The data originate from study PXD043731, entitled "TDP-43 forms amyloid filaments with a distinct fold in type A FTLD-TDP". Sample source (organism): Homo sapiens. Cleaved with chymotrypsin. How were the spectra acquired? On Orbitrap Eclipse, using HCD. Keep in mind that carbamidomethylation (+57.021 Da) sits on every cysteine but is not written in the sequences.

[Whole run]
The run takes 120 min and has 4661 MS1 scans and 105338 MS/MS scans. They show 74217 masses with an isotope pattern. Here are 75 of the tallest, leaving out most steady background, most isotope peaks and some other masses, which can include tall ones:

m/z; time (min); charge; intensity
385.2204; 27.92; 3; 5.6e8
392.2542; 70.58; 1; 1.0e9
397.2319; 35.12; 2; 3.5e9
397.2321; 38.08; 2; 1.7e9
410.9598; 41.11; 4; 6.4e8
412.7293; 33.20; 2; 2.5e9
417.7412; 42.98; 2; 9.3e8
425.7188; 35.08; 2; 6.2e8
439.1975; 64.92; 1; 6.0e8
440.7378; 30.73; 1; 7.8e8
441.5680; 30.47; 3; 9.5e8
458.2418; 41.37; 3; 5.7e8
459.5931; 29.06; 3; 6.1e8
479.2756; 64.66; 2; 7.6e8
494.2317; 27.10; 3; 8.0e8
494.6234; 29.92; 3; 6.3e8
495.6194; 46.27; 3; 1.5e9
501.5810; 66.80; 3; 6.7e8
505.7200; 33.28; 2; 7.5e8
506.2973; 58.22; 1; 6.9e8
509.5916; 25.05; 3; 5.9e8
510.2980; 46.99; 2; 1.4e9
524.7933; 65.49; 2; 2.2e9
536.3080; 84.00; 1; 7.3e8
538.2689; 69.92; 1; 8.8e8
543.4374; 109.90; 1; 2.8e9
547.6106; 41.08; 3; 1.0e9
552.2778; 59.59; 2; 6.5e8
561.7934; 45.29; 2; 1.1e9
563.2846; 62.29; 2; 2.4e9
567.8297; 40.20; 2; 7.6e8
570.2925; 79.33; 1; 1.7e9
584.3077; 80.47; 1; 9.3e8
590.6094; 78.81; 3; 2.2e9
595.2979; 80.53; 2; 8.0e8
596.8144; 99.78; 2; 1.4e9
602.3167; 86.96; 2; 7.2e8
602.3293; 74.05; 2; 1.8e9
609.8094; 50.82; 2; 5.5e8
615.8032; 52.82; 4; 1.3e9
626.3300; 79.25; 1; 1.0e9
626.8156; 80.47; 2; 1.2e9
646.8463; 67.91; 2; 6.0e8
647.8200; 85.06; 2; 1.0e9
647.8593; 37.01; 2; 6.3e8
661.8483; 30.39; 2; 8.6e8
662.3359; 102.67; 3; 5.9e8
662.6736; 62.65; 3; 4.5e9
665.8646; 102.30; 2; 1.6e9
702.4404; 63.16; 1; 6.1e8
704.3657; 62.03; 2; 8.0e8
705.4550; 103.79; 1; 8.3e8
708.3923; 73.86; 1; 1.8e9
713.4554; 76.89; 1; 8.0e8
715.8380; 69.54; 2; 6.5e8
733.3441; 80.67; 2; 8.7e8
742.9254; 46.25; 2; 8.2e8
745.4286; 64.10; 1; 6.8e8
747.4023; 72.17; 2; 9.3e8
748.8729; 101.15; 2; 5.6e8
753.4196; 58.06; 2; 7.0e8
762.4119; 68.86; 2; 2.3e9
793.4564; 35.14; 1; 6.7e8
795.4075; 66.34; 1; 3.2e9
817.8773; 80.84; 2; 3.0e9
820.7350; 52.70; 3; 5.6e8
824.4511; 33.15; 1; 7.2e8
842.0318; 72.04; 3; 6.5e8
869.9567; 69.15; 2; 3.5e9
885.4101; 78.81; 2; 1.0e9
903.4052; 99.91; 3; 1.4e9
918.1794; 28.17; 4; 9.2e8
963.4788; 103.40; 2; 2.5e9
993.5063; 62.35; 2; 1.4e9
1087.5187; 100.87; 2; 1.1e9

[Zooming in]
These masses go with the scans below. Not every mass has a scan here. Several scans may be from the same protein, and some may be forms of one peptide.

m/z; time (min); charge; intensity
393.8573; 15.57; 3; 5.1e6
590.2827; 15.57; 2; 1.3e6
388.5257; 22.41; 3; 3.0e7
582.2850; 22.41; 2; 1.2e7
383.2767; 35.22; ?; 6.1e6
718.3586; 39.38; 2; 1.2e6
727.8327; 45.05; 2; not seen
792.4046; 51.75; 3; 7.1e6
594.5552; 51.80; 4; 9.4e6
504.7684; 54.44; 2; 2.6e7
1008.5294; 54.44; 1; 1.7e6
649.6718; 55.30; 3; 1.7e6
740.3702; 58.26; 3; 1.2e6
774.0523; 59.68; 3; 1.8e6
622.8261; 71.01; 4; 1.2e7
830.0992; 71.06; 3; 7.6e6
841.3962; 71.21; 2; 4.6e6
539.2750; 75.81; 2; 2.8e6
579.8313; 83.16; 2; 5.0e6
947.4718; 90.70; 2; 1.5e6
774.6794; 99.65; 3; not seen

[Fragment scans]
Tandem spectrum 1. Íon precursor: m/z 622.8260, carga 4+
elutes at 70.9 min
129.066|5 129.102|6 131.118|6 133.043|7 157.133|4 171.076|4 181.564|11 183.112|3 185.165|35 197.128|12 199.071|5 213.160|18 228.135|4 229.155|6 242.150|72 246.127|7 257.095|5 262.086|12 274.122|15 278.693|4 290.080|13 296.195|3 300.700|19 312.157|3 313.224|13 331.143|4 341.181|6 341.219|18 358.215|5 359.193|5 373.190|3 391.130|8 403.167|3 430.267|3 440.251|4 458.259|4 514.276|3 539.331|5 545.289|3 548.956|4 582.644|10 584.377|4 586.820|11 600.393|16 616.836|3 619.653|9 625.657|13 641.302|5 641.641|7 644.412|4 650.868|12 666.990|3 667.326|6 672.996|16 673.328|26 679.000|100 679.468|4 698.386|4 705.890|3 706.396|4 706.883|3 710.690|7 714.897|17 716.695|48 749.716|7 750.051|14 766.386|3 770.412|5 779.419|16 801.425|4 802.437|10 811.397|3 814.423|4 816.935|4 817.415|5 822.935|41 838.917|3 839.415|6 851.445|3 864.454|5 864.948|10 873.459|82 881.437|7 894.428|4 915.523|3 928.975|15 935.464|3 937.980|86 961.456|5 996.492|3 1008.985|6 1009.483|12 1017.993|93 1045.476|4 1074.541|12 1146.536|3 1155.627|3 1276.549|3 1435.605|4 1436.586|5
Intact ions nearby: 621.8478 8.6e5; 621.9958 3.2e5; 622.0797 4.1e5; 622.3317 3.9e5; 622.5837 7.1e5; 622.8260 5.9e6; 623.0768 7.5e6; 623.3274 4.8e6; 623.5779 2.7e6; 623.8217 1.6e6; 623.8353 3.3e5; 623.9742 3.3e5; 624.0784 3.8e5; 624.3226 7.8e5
Sequences that fit: {"GALVICETSEQKTNLEDVGRRL": "near certain"}
Source protein: Elongation factor Ts, mitochondrial (TSFM, P43897)
Peak labels:
b2 129.066
immonium C(cam) 133.043
int LV-CO 185.165
int LV 213.160
int NL 228.135
b3 242.150
int IC-CO 246.127
int CE-CO 262.086
int IC 274.122
int CE 290.080
y5^2+ 300.700
a4 313.224
b4 341.219
y6^2+ 358.215
int VIC 373.190
int CET 391.130
y14^3+ 548.956
y15^3+ 582.644
y10^2+ 586.820
y5 600.393
y16^3+ 625.657
y11^2+ 650.868
y17^3+ 679.000
y6-NH3 698.386
y12-H2O^2+ 705.890
y12-H2O^2+ isotope 706.396
y12^2+ 714.897
y18^3+ 716.695
y19^3+ 749.716
y19^3+ isotope 750.051
y13-H2O^2+ 770.412
y13^2+ 779.419
y14-NH3^2+ 814.423
y14^2+ 822.935
y15-H2O^2+ 864.454
y15-NH3^2+ 864.948
y15^2+ 873.459
y16-H2O^2+ 928.975
y16^2+ 937.980
y17-H2O^2+ 1008.985
y17-NH3^2+ 1009.483
y17^2+ 1017.993
y18^2+ 1074.541

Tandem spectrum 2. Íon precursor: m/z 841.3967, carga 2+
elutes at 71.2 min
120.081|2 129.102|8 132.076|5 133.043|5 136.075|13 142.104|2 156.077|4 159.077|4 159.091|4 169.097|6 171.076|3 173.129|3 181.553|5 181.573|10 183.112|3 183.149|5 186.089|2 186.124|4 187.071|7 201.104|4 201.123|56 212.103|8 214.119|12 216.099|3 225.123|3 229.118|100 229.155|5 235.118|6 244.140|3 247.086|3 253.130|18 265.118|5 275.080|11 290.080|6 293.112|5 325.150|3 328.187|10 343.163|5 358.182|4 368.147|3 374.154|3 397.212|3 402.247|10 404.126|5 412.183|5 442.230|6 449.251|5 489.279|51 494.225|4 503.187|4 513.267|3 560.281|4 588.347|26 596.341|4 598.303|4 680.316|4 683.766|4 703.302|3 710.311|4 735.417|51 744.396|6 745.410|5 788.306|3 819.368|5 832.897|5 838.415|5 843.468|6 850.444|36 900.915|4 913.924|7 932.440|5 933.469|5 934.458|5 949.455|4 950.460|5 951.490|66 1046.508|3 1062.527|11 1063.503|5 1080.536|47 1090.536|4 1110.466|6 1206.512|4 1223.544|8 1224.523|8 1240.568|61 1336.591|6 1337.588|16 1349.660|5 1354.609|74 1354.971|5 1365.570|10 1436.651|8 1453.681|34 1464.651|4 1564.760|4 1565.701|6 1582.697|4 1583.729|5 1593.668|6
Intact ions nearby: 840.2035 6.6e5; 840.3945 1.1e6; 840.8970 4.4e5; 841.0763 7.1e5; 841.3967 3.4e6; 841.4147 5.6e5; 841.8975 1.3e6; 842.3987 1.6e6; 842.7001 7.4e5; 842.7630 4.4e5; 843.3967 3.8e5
Sequences that fit: {"VEVNCETDFVSRNL": "near certain"}
Source protein: Elongation factor Ts, mitochondrial (TSFM, P43897)
Peak labels:
immonium F 120.081
immonium C(cam) 133.043
int VN-CO 186.124
a2 201.123
int VN 214.119
b2 229.118
int SR 244.140
int NC-CO 247.086
int NC 275.080
int CE 290.080
int EVN-H2O 325.150
b3 328.187
int EVN 343.163
int SRN 358.182
y3 402.247
int NCE 404.126
b4 442.230
y4 489.279
y5 588.347
b12-NH3^2+ 710.311
y6 735.417
y7 850.444
y8-NH3 934.458
y8 951.490
y9-H2O 1062.527
y9-NH3 1063.503
y9 1080.536
y10-NH3 1223.544
y10 1240.568
y11-H2O 1336.591
y11-NH3 1337.588
y11 1354.609
b12 1436.651
y12 1453.681
y13-NH3 1565.701

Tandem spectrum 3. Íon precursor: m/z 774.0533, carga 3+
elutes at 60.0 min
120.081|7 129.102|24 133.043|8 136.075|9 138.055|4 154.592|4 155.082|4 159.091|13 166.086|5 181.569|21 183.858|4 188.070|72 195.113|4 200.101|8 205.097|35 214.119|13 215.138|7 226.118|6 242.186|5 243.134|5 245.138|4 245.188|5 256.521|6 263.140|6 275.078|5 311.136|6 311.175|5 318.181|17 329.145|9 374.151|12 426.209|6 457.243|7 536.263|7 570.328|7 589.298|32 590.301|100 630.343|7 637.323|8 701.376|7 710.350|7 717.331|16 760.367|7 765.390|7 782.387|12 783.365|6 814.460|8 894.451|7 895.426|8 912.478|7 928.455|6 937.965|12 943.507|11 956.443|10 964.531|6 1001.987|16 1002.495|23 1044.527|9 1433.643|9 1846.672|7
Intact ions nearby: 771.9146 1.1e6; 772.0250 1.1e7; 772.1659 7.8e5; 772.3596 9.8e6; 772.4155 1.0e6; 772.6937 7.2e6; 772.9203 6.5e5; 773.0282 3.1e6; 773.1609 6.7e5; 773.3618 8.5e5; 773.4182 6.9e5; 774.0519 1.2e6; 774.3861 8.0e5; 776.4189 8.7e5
Sequences that fit: {"VNCKKALETCGGDLKQAEIW": "very likely"}
Source protein: Elongation factor Ts, mitochondrial (TSFM, P43897)
Peak labels:
immonium C(cam) 133.043
immonium W 159.091
y1 205.097
b2 214.119
int QAE-H2O 311.136
y2 318.181
int QAE 329.145
b3 374.151
int KQAE 457.243
b5 630.343
b6 701.376
b13^2+ 717.331
b7 814.460
b17-H2O^2+ 928.455
b8 943.507
b18^2+ 1001.987
b18^2+ isotope 1002.495
b13 1433.643

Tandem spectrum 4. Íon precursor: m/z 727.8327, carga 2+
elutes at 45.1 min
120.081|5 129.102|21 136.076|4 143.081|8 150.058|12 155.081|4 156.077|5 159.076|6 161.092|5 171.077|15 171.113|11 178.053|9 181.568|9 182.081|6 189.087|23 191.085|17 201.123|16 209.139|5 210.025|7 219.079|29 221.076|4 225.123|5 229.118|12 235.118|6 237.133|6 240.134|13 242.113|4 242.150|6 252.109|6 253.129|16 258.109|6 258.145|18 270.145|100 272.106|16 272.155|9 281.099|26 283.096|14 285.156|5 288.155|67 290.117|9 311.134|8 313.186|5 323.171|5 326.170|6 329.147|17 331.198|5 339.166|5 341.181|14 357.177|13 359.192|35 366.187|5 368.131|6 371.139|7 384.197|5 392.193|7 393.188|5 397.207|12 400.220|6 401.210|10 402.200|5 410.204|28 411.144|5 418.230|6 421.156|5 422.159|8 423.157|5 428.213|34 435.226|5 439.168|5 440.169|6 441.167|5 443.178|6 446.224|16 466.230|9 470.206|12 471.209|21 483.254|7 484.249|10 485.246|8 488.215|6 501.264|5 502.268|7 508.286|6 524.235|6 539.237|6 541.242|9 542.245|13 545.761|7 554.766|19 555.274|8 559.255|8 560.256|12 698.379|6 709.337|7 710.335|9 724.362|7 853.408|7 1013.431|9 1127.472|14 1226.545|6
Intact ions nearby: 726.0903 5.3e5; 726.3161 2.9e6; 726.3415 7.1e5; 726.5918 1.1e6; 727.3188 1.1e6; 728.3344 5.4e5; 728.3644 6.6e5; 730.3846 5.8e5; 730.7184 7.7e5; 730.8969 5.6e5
Compared with scan 2, the neutral mass is about 227.13 Da lighter. Shared peaks include that scan's b2. Moved by the same mass: that scan's y6 to 508.286 (y4 here), y8 to 724.362 (y6 here), y9 to 853.408 (y7 here), y10 to 1013.431 (y8 here), y11 to 1127.472 (y9 here).
Sequences that fit: {"VEVNCETDFVSR": "very likely"}
Source protein: Elongation factor Ts, mitochondrial (TSFM, P43897)
Peak labels:
immonium F 120.081
a2 201.123
b2 229.118
y4 508.286
y6 724.362
y7 853.408
y8 1013.431
y9 1127.472
y10 1226.545

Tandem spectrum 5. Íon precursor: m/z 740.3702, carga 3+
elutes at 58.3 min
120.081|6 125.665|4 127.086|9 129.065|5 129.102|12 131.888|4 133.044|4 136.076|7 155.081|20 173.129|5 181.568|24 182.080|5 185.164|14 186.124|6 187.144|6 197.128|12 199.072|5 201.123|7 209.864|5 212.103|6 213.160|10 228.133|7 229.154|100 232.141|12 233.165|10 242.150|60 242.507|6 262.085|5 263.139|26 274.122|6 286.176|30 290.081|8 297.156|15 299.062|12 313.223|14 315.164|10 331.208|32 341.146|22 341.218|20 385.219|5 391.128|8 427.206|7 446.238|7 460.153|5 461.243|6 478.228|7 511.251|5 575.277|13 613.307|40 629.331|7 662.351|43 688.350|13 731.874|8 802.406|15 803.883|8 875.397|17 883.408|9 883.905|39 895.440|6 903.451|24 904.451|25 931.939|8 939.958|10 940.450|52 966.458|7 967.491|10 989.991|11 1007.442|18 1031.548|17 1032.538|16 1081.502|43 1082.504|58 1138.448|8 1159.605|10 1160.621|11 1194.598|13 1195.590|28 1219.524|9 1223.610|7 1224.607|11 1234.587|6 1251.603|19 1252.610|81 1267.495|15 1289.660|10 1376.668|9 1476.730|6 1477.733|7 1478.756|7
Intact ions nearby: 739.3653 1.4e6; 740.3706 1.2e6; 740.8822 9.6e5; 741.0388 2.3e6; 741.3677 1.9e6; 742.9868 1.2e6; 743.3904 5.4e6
Against scan 1, the neutral mass is about 269.19 Da lighter. The peaks in common include scan 1's b2, b3 and b4. Moved by the same mass, divided by the ion's charge: that scan's y5 to 331.208 (y3 here), y17^2+ to 883.408 (y15^2+ here), y18^2+ to 939.958 (y16^2+ here).
Sequences that fit: {"GALVICETSEQKTNLEDVGR": "near certain"}
Source protein: Elongation factor Ts, mitochondrial (TSFM, P43897)
Peak labels:
b2 129.065
immonium C(cam) 133.044
y2 232.141
b3 242.150
a4 313.223
y3 331.208
b4 341.218
y4 446.238
y5 575.277
y7 802.406
y15^2+ 883.408
y8 903.451
y8 isotope 904.451
y16^2+ 939.958
y9 1031.548
y10 1159.605
y13 1476.730
y13 isotope 1477.733

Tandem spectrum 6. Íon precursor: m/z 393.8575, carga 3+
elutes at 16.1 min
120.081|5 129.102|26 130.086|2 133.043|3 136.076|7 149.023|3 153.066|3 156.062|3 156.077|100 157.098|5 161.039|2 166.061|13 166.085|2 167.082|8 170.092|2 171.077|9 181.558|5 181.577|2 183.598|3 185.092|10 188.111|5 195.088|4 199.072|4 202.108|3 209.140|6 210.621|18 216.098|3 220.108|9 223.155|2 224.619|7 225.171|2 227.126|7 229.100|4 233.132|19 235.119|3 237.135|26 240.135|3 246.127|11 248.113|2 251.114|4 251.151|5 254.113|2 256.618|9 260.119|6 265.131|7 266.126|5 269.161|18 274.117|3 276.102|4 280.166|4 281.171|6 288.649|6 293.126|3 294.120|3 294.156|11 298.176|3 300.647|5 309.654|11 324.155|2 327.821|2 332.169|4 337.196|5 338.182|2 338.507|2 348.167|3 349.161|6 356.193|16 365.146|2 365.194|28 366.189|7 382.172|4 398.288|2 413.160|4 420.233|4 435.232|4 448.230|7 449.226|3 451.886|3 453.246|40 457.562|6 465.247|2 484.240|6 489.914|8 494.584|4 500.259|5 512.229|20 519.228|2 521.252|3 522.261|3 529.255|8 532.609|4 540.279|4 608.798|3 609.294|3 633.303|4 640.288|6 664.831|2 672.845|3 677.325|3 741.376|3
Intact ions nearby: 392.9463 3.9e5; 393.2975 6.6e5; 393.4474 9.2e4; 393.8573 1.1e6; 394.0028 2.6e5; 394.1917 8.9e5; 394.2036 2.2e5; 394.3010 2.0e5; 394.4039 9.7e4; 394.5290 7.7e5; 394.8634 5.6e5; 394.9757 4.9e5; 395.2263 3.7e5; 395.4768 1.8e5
Sequences that fit: {"VHGAM[Oxidation]QSPSLH": "near certain"}
Source protein: Elongation factor Ts, mitochondrial (TSFM, P43897)
Peak labels:
y1 156.077
int SP-CO 157.098
int SP-H2O 167.082
int SP 185.092
int HG 195.088
a2 209.140
int QS 216.098
y4^2+ 227.126
b2 237.135
y2-H2O 251.151
b5^2+ 256.618
int HGA 266.126
y2 269.161
int M[Oxidation]Q 276.102
int PSL-H2O 280.166
b3 294.156
int PSL 298.176
a4 337.196
y3-H2O 338.182
y3 356.193
b4 365.194
int HGAM[Oxidation] 413.160
y4-H2O 435.232
b5-CH4SO 448.230
y4 453.246
b5 512.229
y5 540.279
b6 640.288

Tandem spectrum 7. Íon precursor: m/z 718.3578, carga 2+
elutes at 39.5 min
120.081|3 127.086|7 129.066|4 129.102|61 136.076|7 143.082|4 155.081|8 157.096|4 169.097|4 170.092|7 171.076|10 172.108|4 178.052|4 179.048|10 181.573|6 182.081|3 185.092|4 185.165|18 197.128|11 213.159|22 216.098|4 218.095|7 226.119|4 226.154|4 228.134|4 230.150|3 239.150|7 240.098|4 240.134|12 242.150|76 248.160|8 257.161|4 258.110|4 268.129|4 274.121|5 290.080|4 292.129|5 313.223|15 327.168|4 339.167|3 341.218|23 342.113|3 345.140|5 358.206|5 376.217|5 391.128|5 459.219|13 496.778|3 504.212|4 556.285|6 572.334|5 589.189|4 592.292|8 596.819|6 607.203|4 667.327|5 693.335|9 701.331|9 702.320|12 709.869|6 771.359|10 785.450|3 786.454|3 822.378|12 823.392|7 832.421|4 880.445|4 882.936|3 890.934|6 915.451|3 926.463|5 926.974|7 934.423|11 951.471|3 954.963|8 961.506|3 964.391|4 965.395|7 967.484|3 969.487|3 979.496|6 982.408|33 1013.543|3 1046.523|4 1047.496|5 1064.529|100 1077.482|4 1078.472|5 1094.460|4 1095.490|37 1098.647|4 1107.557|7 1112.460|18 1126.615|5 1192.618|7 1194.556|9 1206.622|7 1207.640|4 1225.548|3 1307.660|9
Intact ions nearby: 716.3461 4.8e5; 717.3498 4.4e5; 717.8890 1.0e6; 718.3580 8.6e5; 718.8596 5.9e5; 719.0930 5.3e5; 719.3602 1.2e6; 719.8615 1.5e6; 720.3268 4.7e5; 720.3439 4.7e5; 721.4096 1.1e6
Relative to scan 5, this peptide measures about 783.39 Da lighter. Recurring here: that scan's b2, b3 and b4. Moved by the same mass: that scan's y9 to 248.160 (y2 here), y10 to 376.217 (y3 here), y13 to 693.335 (y6 here).
Sequences that fit: {"GALVICETSEQKT": "near certain"}
Source protein: Elongation factor Ts, mitochondrial (TSFM, P43897)
Peak labels:
b2 129.066
y2-H2O 230.150
b3 242.150
y2 248.160
a4 313.223
b4 341.218
int SEQ 345.140
y3-H2O 358.206
y3 376.217
int CET 391.128
int ICET 504.212
y5 592.292
y6 693.335
y7 822.378
y8-H2O 964.391
y8-NH3 965.395
y8 982.408
y9-H2O 1077.482
y9-NH3 1078.472
y9 1095.490
y10 1194.556
y11 1307.660

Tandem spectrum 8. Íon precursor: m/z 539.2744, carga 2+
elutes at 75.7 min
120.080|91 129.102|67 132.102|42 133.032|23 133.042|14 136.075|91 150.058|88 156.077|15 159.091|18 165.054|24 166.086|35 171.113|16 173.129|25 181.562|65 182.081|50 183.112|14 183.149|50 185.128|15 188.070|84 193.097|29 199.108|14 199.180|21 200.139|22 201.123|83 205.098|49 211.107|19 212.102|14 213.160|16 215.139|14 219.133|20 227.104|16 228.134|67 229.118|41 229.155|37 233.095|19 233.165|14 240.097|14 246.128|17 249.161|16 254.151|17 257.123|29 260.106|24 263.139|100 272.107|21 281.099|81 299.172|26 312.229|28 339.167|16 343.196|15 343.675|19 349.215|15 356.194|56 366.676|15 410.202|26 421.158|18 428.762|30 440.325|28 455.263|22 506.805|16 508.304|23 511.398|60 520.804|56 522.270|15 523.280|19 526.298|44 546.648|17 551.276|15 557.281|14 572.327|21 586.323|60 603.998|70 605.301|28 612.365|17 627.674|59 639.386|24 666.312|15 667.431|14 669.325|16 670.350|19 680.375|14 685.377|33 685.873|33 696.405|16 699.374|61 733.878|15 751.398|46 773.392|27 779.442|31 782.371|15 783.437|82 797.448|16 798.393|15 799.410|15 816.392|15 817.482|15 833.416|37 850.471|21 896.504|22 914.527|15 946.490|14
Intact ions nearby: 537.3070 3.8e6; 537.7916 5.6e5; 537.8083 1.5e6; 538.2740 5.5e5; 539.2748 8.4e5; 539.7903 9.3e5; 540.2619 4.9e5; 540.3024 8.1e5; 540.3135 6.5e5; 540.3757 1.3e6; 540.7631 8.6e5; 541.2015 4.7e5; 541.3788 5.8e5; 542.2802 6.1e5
Sequences that fit: {"VQQVALGTMM": "near certain"}
Source protein: Elongation factor Ts, mitochondrial (TSFM, P43897)
Peak labels:
y1 150.058
a2 200.139
b2-NH3 211.107
b2 228.134
y2 281.099
b3-NH3 339.167
b3 356.194
y4-H2O 421.158
b4 455.263
b5 526.298
b6 639.386
b7 696.405
b8-H2O 779.442
b8 797.448

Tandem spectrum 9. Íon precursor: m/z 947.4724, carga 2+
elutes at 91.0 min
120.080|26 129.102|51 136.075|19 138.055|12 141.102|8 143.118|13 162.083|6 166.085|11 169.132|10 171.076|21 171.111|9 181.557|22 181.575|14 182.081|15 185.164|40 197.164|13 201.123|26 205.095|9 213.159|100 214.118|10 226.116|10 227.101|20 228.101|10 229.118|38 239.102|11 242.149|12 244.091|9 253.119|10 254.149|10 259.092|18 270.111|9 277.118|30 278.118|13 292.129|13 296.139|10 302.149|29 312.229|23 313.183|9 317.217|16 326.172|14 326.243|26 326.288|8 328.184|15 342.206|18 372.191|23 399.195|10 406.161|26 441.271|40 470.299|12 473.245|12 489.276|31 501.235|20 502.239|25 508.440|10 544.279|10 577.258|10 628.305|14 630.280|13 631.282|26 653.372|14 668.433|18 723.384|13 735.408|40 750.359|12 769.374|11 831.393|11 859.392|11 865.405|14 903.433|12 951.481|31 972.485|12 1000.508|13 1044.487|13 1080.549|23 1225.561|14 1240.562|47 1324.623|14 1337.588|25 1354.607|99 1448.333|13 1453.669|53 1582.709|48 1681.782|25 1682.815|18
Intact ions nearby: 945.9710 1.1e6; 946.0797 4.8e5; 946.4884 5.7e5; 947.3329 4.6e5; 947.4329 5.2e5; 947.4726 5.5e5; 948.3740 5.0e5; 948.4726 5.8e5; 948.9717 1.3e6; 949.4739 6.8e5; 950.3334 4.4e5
Against scan 2, this peptide measures about 212.15 Da heavier. The peaks in common include scan 2's y4, y6, y8, y9, y10, y11 and y12. Shifted by that mass: scan 2's b2 to 441.271 (b4 here).
Sequences that fit: {"VLVEVNCETDFVSRNL": "near certain"}
Source protein: Elongation factor Ts, mitochondrial (TSFM, P43897)
Peak labels:
immonium F 120.080
a2 185.164
b2 213.159
int VN 214.118
y2-NH3 229.118
b3 312.229
int VEV 328.184
b4 441.271
y4 489.276
y6 735.408
y8 951.481
b9 1044.487
y9 1080.549
y10 1240.562
y11-NH3 1337.588
y11 1354.607
y12 1453.669
y13 1582.709
y14 1681.782

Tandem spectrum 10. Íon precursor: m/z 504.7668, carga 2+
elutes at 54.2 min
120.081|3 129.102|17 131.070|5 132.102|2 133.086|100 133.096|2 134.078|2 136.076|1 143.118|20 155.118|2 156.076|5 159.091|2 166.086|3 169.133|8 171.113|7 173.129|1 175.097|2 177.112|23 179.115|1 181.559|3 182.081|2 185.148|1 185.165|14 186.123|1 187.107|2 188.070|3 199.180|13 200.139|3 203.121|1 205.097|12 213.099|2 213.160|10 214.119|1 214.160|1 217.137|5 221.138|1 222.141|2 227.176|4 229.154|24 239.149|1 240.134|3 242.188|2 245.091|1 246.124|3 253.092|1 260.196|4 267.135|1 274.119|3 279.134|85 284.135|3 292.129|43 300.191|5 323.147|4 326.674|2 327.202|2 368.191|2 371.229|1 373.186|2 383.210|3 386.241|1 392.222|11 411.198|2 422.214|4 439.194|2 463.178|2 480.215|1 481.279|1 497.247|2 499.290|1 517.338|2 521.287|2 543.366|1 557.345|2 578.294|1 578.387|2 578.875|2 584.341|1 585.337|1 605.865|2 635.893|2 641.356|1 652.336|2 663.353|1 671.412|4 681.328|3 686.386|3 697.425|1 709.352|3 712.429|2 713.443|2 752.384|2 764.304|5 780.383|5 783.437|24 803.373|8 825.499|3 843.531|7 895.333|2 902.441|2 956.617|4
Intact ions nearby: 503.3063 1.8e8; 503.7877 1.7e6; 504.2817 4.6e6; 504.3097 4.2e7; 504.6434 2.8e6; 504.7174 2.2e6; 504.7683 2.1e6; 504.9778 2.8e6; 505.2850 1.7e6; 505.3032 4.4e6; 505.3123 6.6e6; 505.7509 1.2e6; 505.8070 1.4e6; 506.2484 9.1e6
Sequences that fit: {"GQHVVGMAPL": "very likely"}
Source protein: Elongation factor Ts, mitochondrial (TSFM, P43897)
Peak labels:
y1 132.102
y2 229.154
y3 300.191
b3 323.147
b4 422.214
b5 521.287
b6 578.294
y7 686.386
b7 709.352
a8 752.384
b8 780.383
Looks chimeric with: AVADAKLGGVIKEKL (3+), giving b2 171.113, y2 260.196, y4 517.338, b9 783.437, y8 843.531, y9 956.617

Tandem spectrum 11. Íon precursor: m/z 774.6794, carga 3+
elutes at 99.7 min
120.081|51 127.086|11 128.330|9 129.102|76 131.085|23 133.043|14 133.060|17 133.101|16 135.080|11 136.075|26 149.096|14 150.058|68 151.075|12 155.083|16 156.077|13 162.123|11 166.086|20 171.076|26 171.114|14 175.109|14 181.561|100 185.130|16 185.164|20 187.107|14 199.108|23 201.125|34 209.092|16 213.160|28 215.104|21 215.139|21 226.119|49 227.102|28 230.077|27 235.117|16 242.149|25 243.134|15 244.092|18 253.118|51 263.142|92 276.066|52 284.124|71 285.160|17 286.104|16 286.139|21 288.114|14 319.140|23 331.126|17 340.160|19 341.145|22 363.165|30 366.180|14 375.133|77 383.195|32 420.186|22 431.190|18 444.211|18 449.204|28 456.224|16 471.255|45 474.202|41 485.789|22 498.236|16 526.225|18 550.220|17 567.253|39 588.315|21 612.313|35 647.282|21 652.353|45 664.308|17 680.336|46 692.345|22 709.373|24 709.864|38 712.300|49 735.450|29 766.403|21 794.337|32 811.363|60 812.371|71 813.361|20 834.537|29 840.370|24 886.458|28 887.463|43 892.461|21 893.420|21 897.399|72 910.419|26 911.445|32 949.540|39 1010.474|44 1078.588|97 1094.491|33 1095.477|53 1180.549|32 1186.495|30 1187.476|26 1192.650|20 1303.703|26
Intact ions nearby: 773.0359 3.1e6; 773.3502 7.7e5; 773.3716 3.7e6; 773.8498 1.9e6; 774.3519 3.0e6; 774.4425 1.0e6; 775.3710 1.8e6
Sequences that fit: no reliable match

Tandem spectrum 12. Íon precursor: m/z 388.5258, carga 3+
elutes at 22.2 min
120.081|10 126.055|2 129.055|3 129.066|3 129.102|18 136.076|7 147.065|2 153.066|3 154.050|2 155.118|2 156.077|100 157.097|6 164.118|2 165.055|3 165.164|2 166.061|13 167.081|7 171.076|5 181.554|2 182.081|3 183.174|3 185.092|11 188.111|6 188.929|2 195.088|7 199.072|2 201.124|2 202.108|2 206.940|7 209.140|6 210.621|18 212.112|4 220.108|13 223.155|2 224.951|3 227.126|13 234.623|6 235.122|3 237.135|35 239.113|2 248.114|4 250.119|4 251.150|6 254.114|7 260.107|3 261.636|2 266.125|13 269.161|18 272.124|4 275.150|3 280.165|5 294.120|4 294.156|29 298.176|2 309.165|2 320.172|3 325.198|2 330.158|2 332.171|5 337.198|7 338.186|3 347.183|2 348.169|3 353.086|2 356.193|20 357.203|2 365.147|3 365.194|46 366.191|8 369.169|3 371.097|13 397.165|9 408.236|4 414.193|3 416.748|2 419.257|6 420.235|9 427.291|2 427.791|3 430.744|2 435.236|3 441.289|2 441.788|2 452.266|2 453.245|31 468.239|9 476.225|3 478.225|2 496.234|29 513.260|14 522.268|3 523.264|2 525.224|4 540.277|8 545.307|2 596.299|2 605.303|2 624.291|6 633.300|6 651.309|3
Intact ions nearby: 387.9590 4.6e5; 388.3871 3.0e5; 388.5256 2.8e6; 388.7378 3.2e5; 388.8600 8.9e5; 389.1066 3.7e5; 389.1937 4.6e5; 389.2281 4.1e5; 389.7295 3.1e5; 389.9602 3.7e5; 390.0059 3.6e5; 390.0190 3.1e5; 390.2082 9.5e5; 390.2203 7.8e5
Relative to scan 6, this peptide measures about 16.00 Da lighter. The peaks in common include scan 6's b3, b4, y1, y2, y3, y4, y4^2+ and y5. Moved by the same mass: that scan's b5 to 496.234, b6 to 624.291.
Sequences that fit: {"VHGAMQSPSLH": "near certain"}
Source protein: Elongation factor Ts, mitochondrial (TSFM, P43897)
Peak labels:
int GA 129.066
y1 156.077
int SP-CO 157.097
int SP-H2O 167.081
int SP 185.092
int HG 195.088
int SL 201.124
a2 209.140
y4^2+ 227.126
b2 237.135
y2-H2O 251.150
int SPS-H2O 254.114
int MQ 260.107
y5-H2O^2+ 261.636
int HGA 266.125
y2 269.161
int SPS 272.124
int PSL-H2O 280.165
b3 294.156
int PSL 298.176
a4 337.198
y3-H2O 338.186
b4-H2O 347.183
y3 356.193
b4 365.194
int HGAM 397.165
y4-H2O 435.236
y4 453.245
a5 468.239
b5-H2O 478.225
b5 496.234
y5-H2O 522.268
y5 540.277
a6 596.299
b6 624.291
y6-NH3 651.309

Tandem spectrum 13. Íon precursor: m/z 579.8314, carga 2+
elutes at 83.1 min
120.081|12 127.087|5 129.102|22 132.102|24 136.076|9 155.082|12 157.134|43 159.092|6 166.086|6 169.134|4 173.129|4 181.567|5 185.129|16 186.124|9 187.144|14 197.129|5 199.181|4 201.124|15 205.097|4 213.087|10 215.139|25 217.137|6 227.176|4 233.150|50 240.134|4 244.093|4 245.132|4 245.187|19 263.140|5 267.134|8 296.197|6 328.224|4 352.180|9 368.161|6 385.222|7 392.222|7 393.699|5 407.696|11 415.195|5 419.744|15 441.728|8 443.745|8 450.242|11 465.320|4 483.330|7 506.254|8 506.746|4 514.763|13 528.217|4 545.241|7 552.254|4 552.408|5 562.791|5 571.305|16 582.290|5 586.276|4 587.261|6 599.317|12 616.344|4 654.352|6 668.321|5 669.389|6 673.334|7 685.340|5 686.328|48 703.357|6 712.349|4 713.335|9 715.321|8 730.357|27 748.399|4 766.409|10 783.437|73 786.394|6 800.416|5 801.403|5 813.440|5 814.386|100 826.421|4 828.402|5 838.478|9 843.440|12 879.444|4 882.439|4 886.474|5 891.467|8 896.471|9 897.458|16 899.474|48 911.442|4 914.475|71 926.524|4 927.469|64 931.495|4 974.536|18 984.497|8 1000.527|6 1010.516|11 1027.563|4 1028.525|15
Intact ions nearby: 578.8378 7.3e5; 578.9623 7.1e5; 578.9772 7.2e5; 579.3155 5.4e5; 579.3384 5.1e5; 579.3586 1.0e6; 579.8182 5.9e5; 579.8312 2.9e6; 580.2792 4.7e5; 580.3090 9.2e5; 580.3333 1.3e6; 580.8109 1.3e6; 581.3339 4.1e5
Sequences that fit: {"AIGKLGENMIL": "near certain"}
Source protein: Elongation factor Ts, mitochondrial (TSFM, P43897)
Peak labels:
y1 132.102
a2 157.134
b2 185.129
y2-H2O 227.176
y2 245.187
b8^2+ 392.222
b5-H2O 465.320
b5 483.330
b7 669.389
b8-NH3 766.409
b8 783.437
b9-H2O 896.471
b9-NH3 897.458
b9 914.475
y9 974.536
b10 1027.563

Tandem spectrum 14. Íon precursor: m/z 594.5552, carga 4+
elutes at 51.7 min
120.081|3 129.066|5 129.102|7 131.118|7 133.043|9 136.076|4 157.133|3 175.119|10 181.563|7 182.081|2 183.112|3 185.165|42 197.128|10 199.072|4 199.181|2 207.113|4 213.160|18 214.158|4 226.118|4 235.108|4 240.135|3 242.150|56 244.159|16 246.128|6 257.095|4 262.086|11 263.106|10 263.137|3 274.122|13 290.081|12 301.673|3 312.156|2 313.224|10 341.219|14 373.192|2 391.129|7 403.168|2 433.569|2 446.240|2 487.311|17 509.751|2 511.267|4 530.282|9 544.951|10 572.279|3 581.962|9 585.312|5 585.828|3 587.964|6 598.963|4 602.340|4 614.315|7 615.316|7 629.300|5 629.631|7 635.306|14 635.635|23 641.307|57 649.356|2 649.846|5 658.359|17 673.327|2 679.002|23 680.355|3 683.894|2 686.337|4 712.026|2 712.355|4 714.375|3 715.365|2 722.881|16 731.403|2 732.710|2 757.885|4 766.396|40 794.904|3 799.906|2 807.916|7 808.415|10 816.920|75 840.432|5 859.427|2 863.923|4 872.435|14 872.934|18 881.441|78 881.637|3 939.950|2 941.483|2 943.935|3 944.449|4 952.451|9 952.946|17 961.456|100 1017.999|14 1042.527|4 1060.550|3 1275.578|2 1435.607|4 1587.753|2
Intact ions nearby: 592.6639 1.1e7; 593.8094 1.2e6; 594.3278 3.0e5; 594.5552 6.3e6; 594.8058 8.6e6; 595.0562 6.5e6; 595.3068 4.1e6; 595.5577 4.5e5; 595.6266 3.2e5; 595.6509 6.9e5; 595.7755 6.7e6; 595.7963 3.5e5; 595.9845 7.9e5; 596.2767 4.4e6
Against scan 1, this peptide measures about 113.08 Da lighter. Shared peaks include scan 1's b2, b3 and b4. Shifted by that mass, divided by the ion's charge: that scan's y5 to 487.311 (y4 here), y5^2+ to 244.159 (y4^2+ here), y6^2+ to 301.673 (y5^2+ here), y10^2+ to 530.282 (y9^2+ here), y12^2+ to 658.359 (y11^2+ here).
Sequences that fit: {"GALVICETSEQKTNLEDVGRR": "near certain"}
Source protein: Elongation factor Ts, mitochondrial (TSFM, P43897)
Peak labels:
b2 129.066
immonium C(cam) 133.043
y1 175.119
int LV-CO 185.165
int LV 213.160
a3 214.158
b3 242.150
y4^2+ 244.159
int IC-CO 246.128
int CE-CO 262.086
int IC 274.122
int CE 290.081
y5^2+ 301.673
a4 313.224
b4 341.219
int VIC 373.192
int CET 391.129
int ICE 403.168
y4 487.311
y13^3+ 511.267
y9^2+ 530.282
y14^3+ 544.951
y5-NH3 585.312
y15^3+ 587.964
y5 602.340
y16^3+ 641.307
y11-H2O^2+ 649.356
y11-NH3^2+ 649.846
y11^2+ 658.359
y17^3+ 679.002
y18^3+ 712.026
y18^3+ isotope 712.355
y12^2+ 722.881
y13-NH3^2+ 757.885
y13^2+ 766.396
y14-H2O^2+ 807.916
y14-NH3^2+ 808.415
y14^2+ 816.920
y15-H2O^2+ 872.435
y15-NH3^2+ 872.934
y15^2+ 881.441
y8-NH3 941.483
y16-H2O^2+ 952.451
y16-NH3^2+ 952.946
y16^2+ 961.456
y17^2+ 1017.999
y9-NH3 1042.527

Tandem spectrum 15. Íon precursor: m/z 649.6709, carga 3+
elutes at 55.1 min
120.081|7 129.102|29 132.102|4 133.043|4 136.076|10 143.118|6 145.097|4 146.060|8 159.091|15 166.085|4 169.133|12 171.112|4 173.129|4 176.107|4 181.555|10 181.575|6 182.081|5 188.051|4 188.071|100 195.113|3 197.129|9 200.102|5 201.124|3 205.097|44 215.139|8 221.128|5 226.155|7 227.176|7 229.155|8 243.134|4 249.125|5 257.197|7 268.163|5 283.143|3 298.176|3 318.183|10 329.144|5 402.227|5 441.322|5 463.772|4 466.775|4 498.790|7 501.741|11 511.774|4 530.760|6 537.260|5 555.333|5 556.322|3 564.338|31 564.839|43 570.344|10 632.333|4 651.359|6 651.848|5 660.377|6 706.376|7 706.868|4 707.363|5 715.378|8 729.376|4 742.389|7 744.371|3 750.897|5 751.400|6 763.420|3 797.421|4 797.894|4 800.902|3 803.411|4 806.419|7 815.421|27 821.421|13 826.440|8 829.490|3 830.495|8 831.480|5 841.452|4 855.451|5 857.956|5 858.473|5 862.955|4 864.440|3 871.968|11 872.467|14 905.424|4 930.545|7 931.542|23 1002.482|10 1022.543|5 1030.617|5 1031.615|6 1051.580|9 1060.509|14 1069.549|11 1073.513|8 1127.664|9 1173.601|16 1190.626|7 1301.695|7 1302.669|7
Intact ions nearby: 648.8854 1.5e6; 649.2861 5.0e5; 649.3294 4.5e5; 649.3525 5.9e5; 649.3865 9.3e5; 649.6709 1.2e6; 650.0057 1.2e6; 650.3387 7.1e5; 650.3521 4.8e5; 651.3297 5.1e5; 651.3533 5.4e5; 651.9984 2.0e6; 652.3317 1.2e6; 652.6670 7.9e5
Compared with scan 3, the neutral mass is about 373.15 Da lighter. Shared peaks include scan 3's y1 and y2. Shifted by that mass, divided by the ion's charge: that scan's b5 to 257.197 (b2 here), b7 to 441.322 (b4 here), b13 to 1060.509 (b10 here), b13^2+ to 530.760 (b10^2+ here), b18^2+ to 815.421 (b15^2+ here).
Sequences that fit: {"KKALETCGGDLKQAEIW": "near certain"}
Source protein: Elongation factor Ts, mitochondrial (TSFM, P43897)
Peak labels:
b2^2+ 129.102
immonium C(cam) 133.043
immonium W 159.091
y1 205.097
b2 257.197
y2 318.183
int QAE 329.144
b4 441.322
b10^2+ 530.760
b12^2+ 651.359
b13-H2O^2+ 706.376
b13-NH3^2+ 706.868
b13-NH3^2+ isotope 707.363
b13^2+ 715.378
b14-NH3^2+ 742.389
b14^2+ 750.897
b14^2+ isotope 751.400
b15-H2O^2+ 806.419
b15^2+ 815.421
b16-H2O^2+ 862.955
b16^2+ 871.968
b16^2+ isotope 872.467
b10 1060.509
b11 1173.601
b12 1301.695

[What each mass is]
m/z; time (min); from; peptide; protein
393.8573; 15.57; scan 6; VHGAM[Oxidation]QSPSLH; TSFM
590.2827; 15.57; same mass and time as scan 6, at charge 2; VHGAM[Oxidation]QSPSLH; TSFM
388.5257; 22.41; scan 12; VHGAMQSPSLH; TSFM
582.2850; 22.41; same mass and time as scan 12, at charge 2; VHGAMQSPSLH; TSFM
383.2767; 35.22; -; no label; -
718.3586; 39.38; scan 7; GALVICETSEQKT; TSFM
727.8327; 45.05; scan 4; VEVNCETDFVSR; TSFM
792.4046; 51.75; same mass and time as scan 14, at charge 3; GALVICETSEQKTNLEDVGRR; TSFM
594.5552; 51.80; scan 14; GALVICETSEQKTNLEDVGRR; TSFM
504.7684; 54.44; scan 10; GQHVVGMAPL; TSFM
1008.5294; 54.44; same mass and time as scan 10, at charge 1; GQHVVGMAPL; TSFM
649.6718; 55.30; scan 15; KKALETCGGDLKQAEIW; TSFM
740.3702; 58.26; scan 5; GALVICETSEQKTNLEDVGR; TSFM
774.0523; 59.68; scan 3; VNCKKALETCGGDLKQAEIW; TSFM
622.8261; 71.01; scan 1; GALVICETSEQKTNLEDVGRRL; TSFM
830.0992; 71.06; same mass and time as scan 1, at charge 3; GALVICETSEQKTNLEDVGRRL; TSFM
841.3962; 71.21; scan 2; VEVNCETDFVSRNL; TSFM
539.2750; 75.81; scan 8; VQQVALGTMM; TSFM
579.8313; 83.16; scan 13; AIGKLGENMIL; TSFM
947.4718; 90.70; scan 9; VLVEVNCETDFVSRNL; TSFM
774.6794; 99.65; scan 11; no label; -

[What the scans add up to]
- Scans 1, 2, 3, 4, 5, 6, 7, 8, 9, 10, 12, 13, 14 and 15: 13 peptides of Elongation factor Ts, mitochondrial (TSFM, P43897). These scans cover residues 62-81, 117-132, 138-147, 189-199, 217-227 and 235-266 of its 325 residues.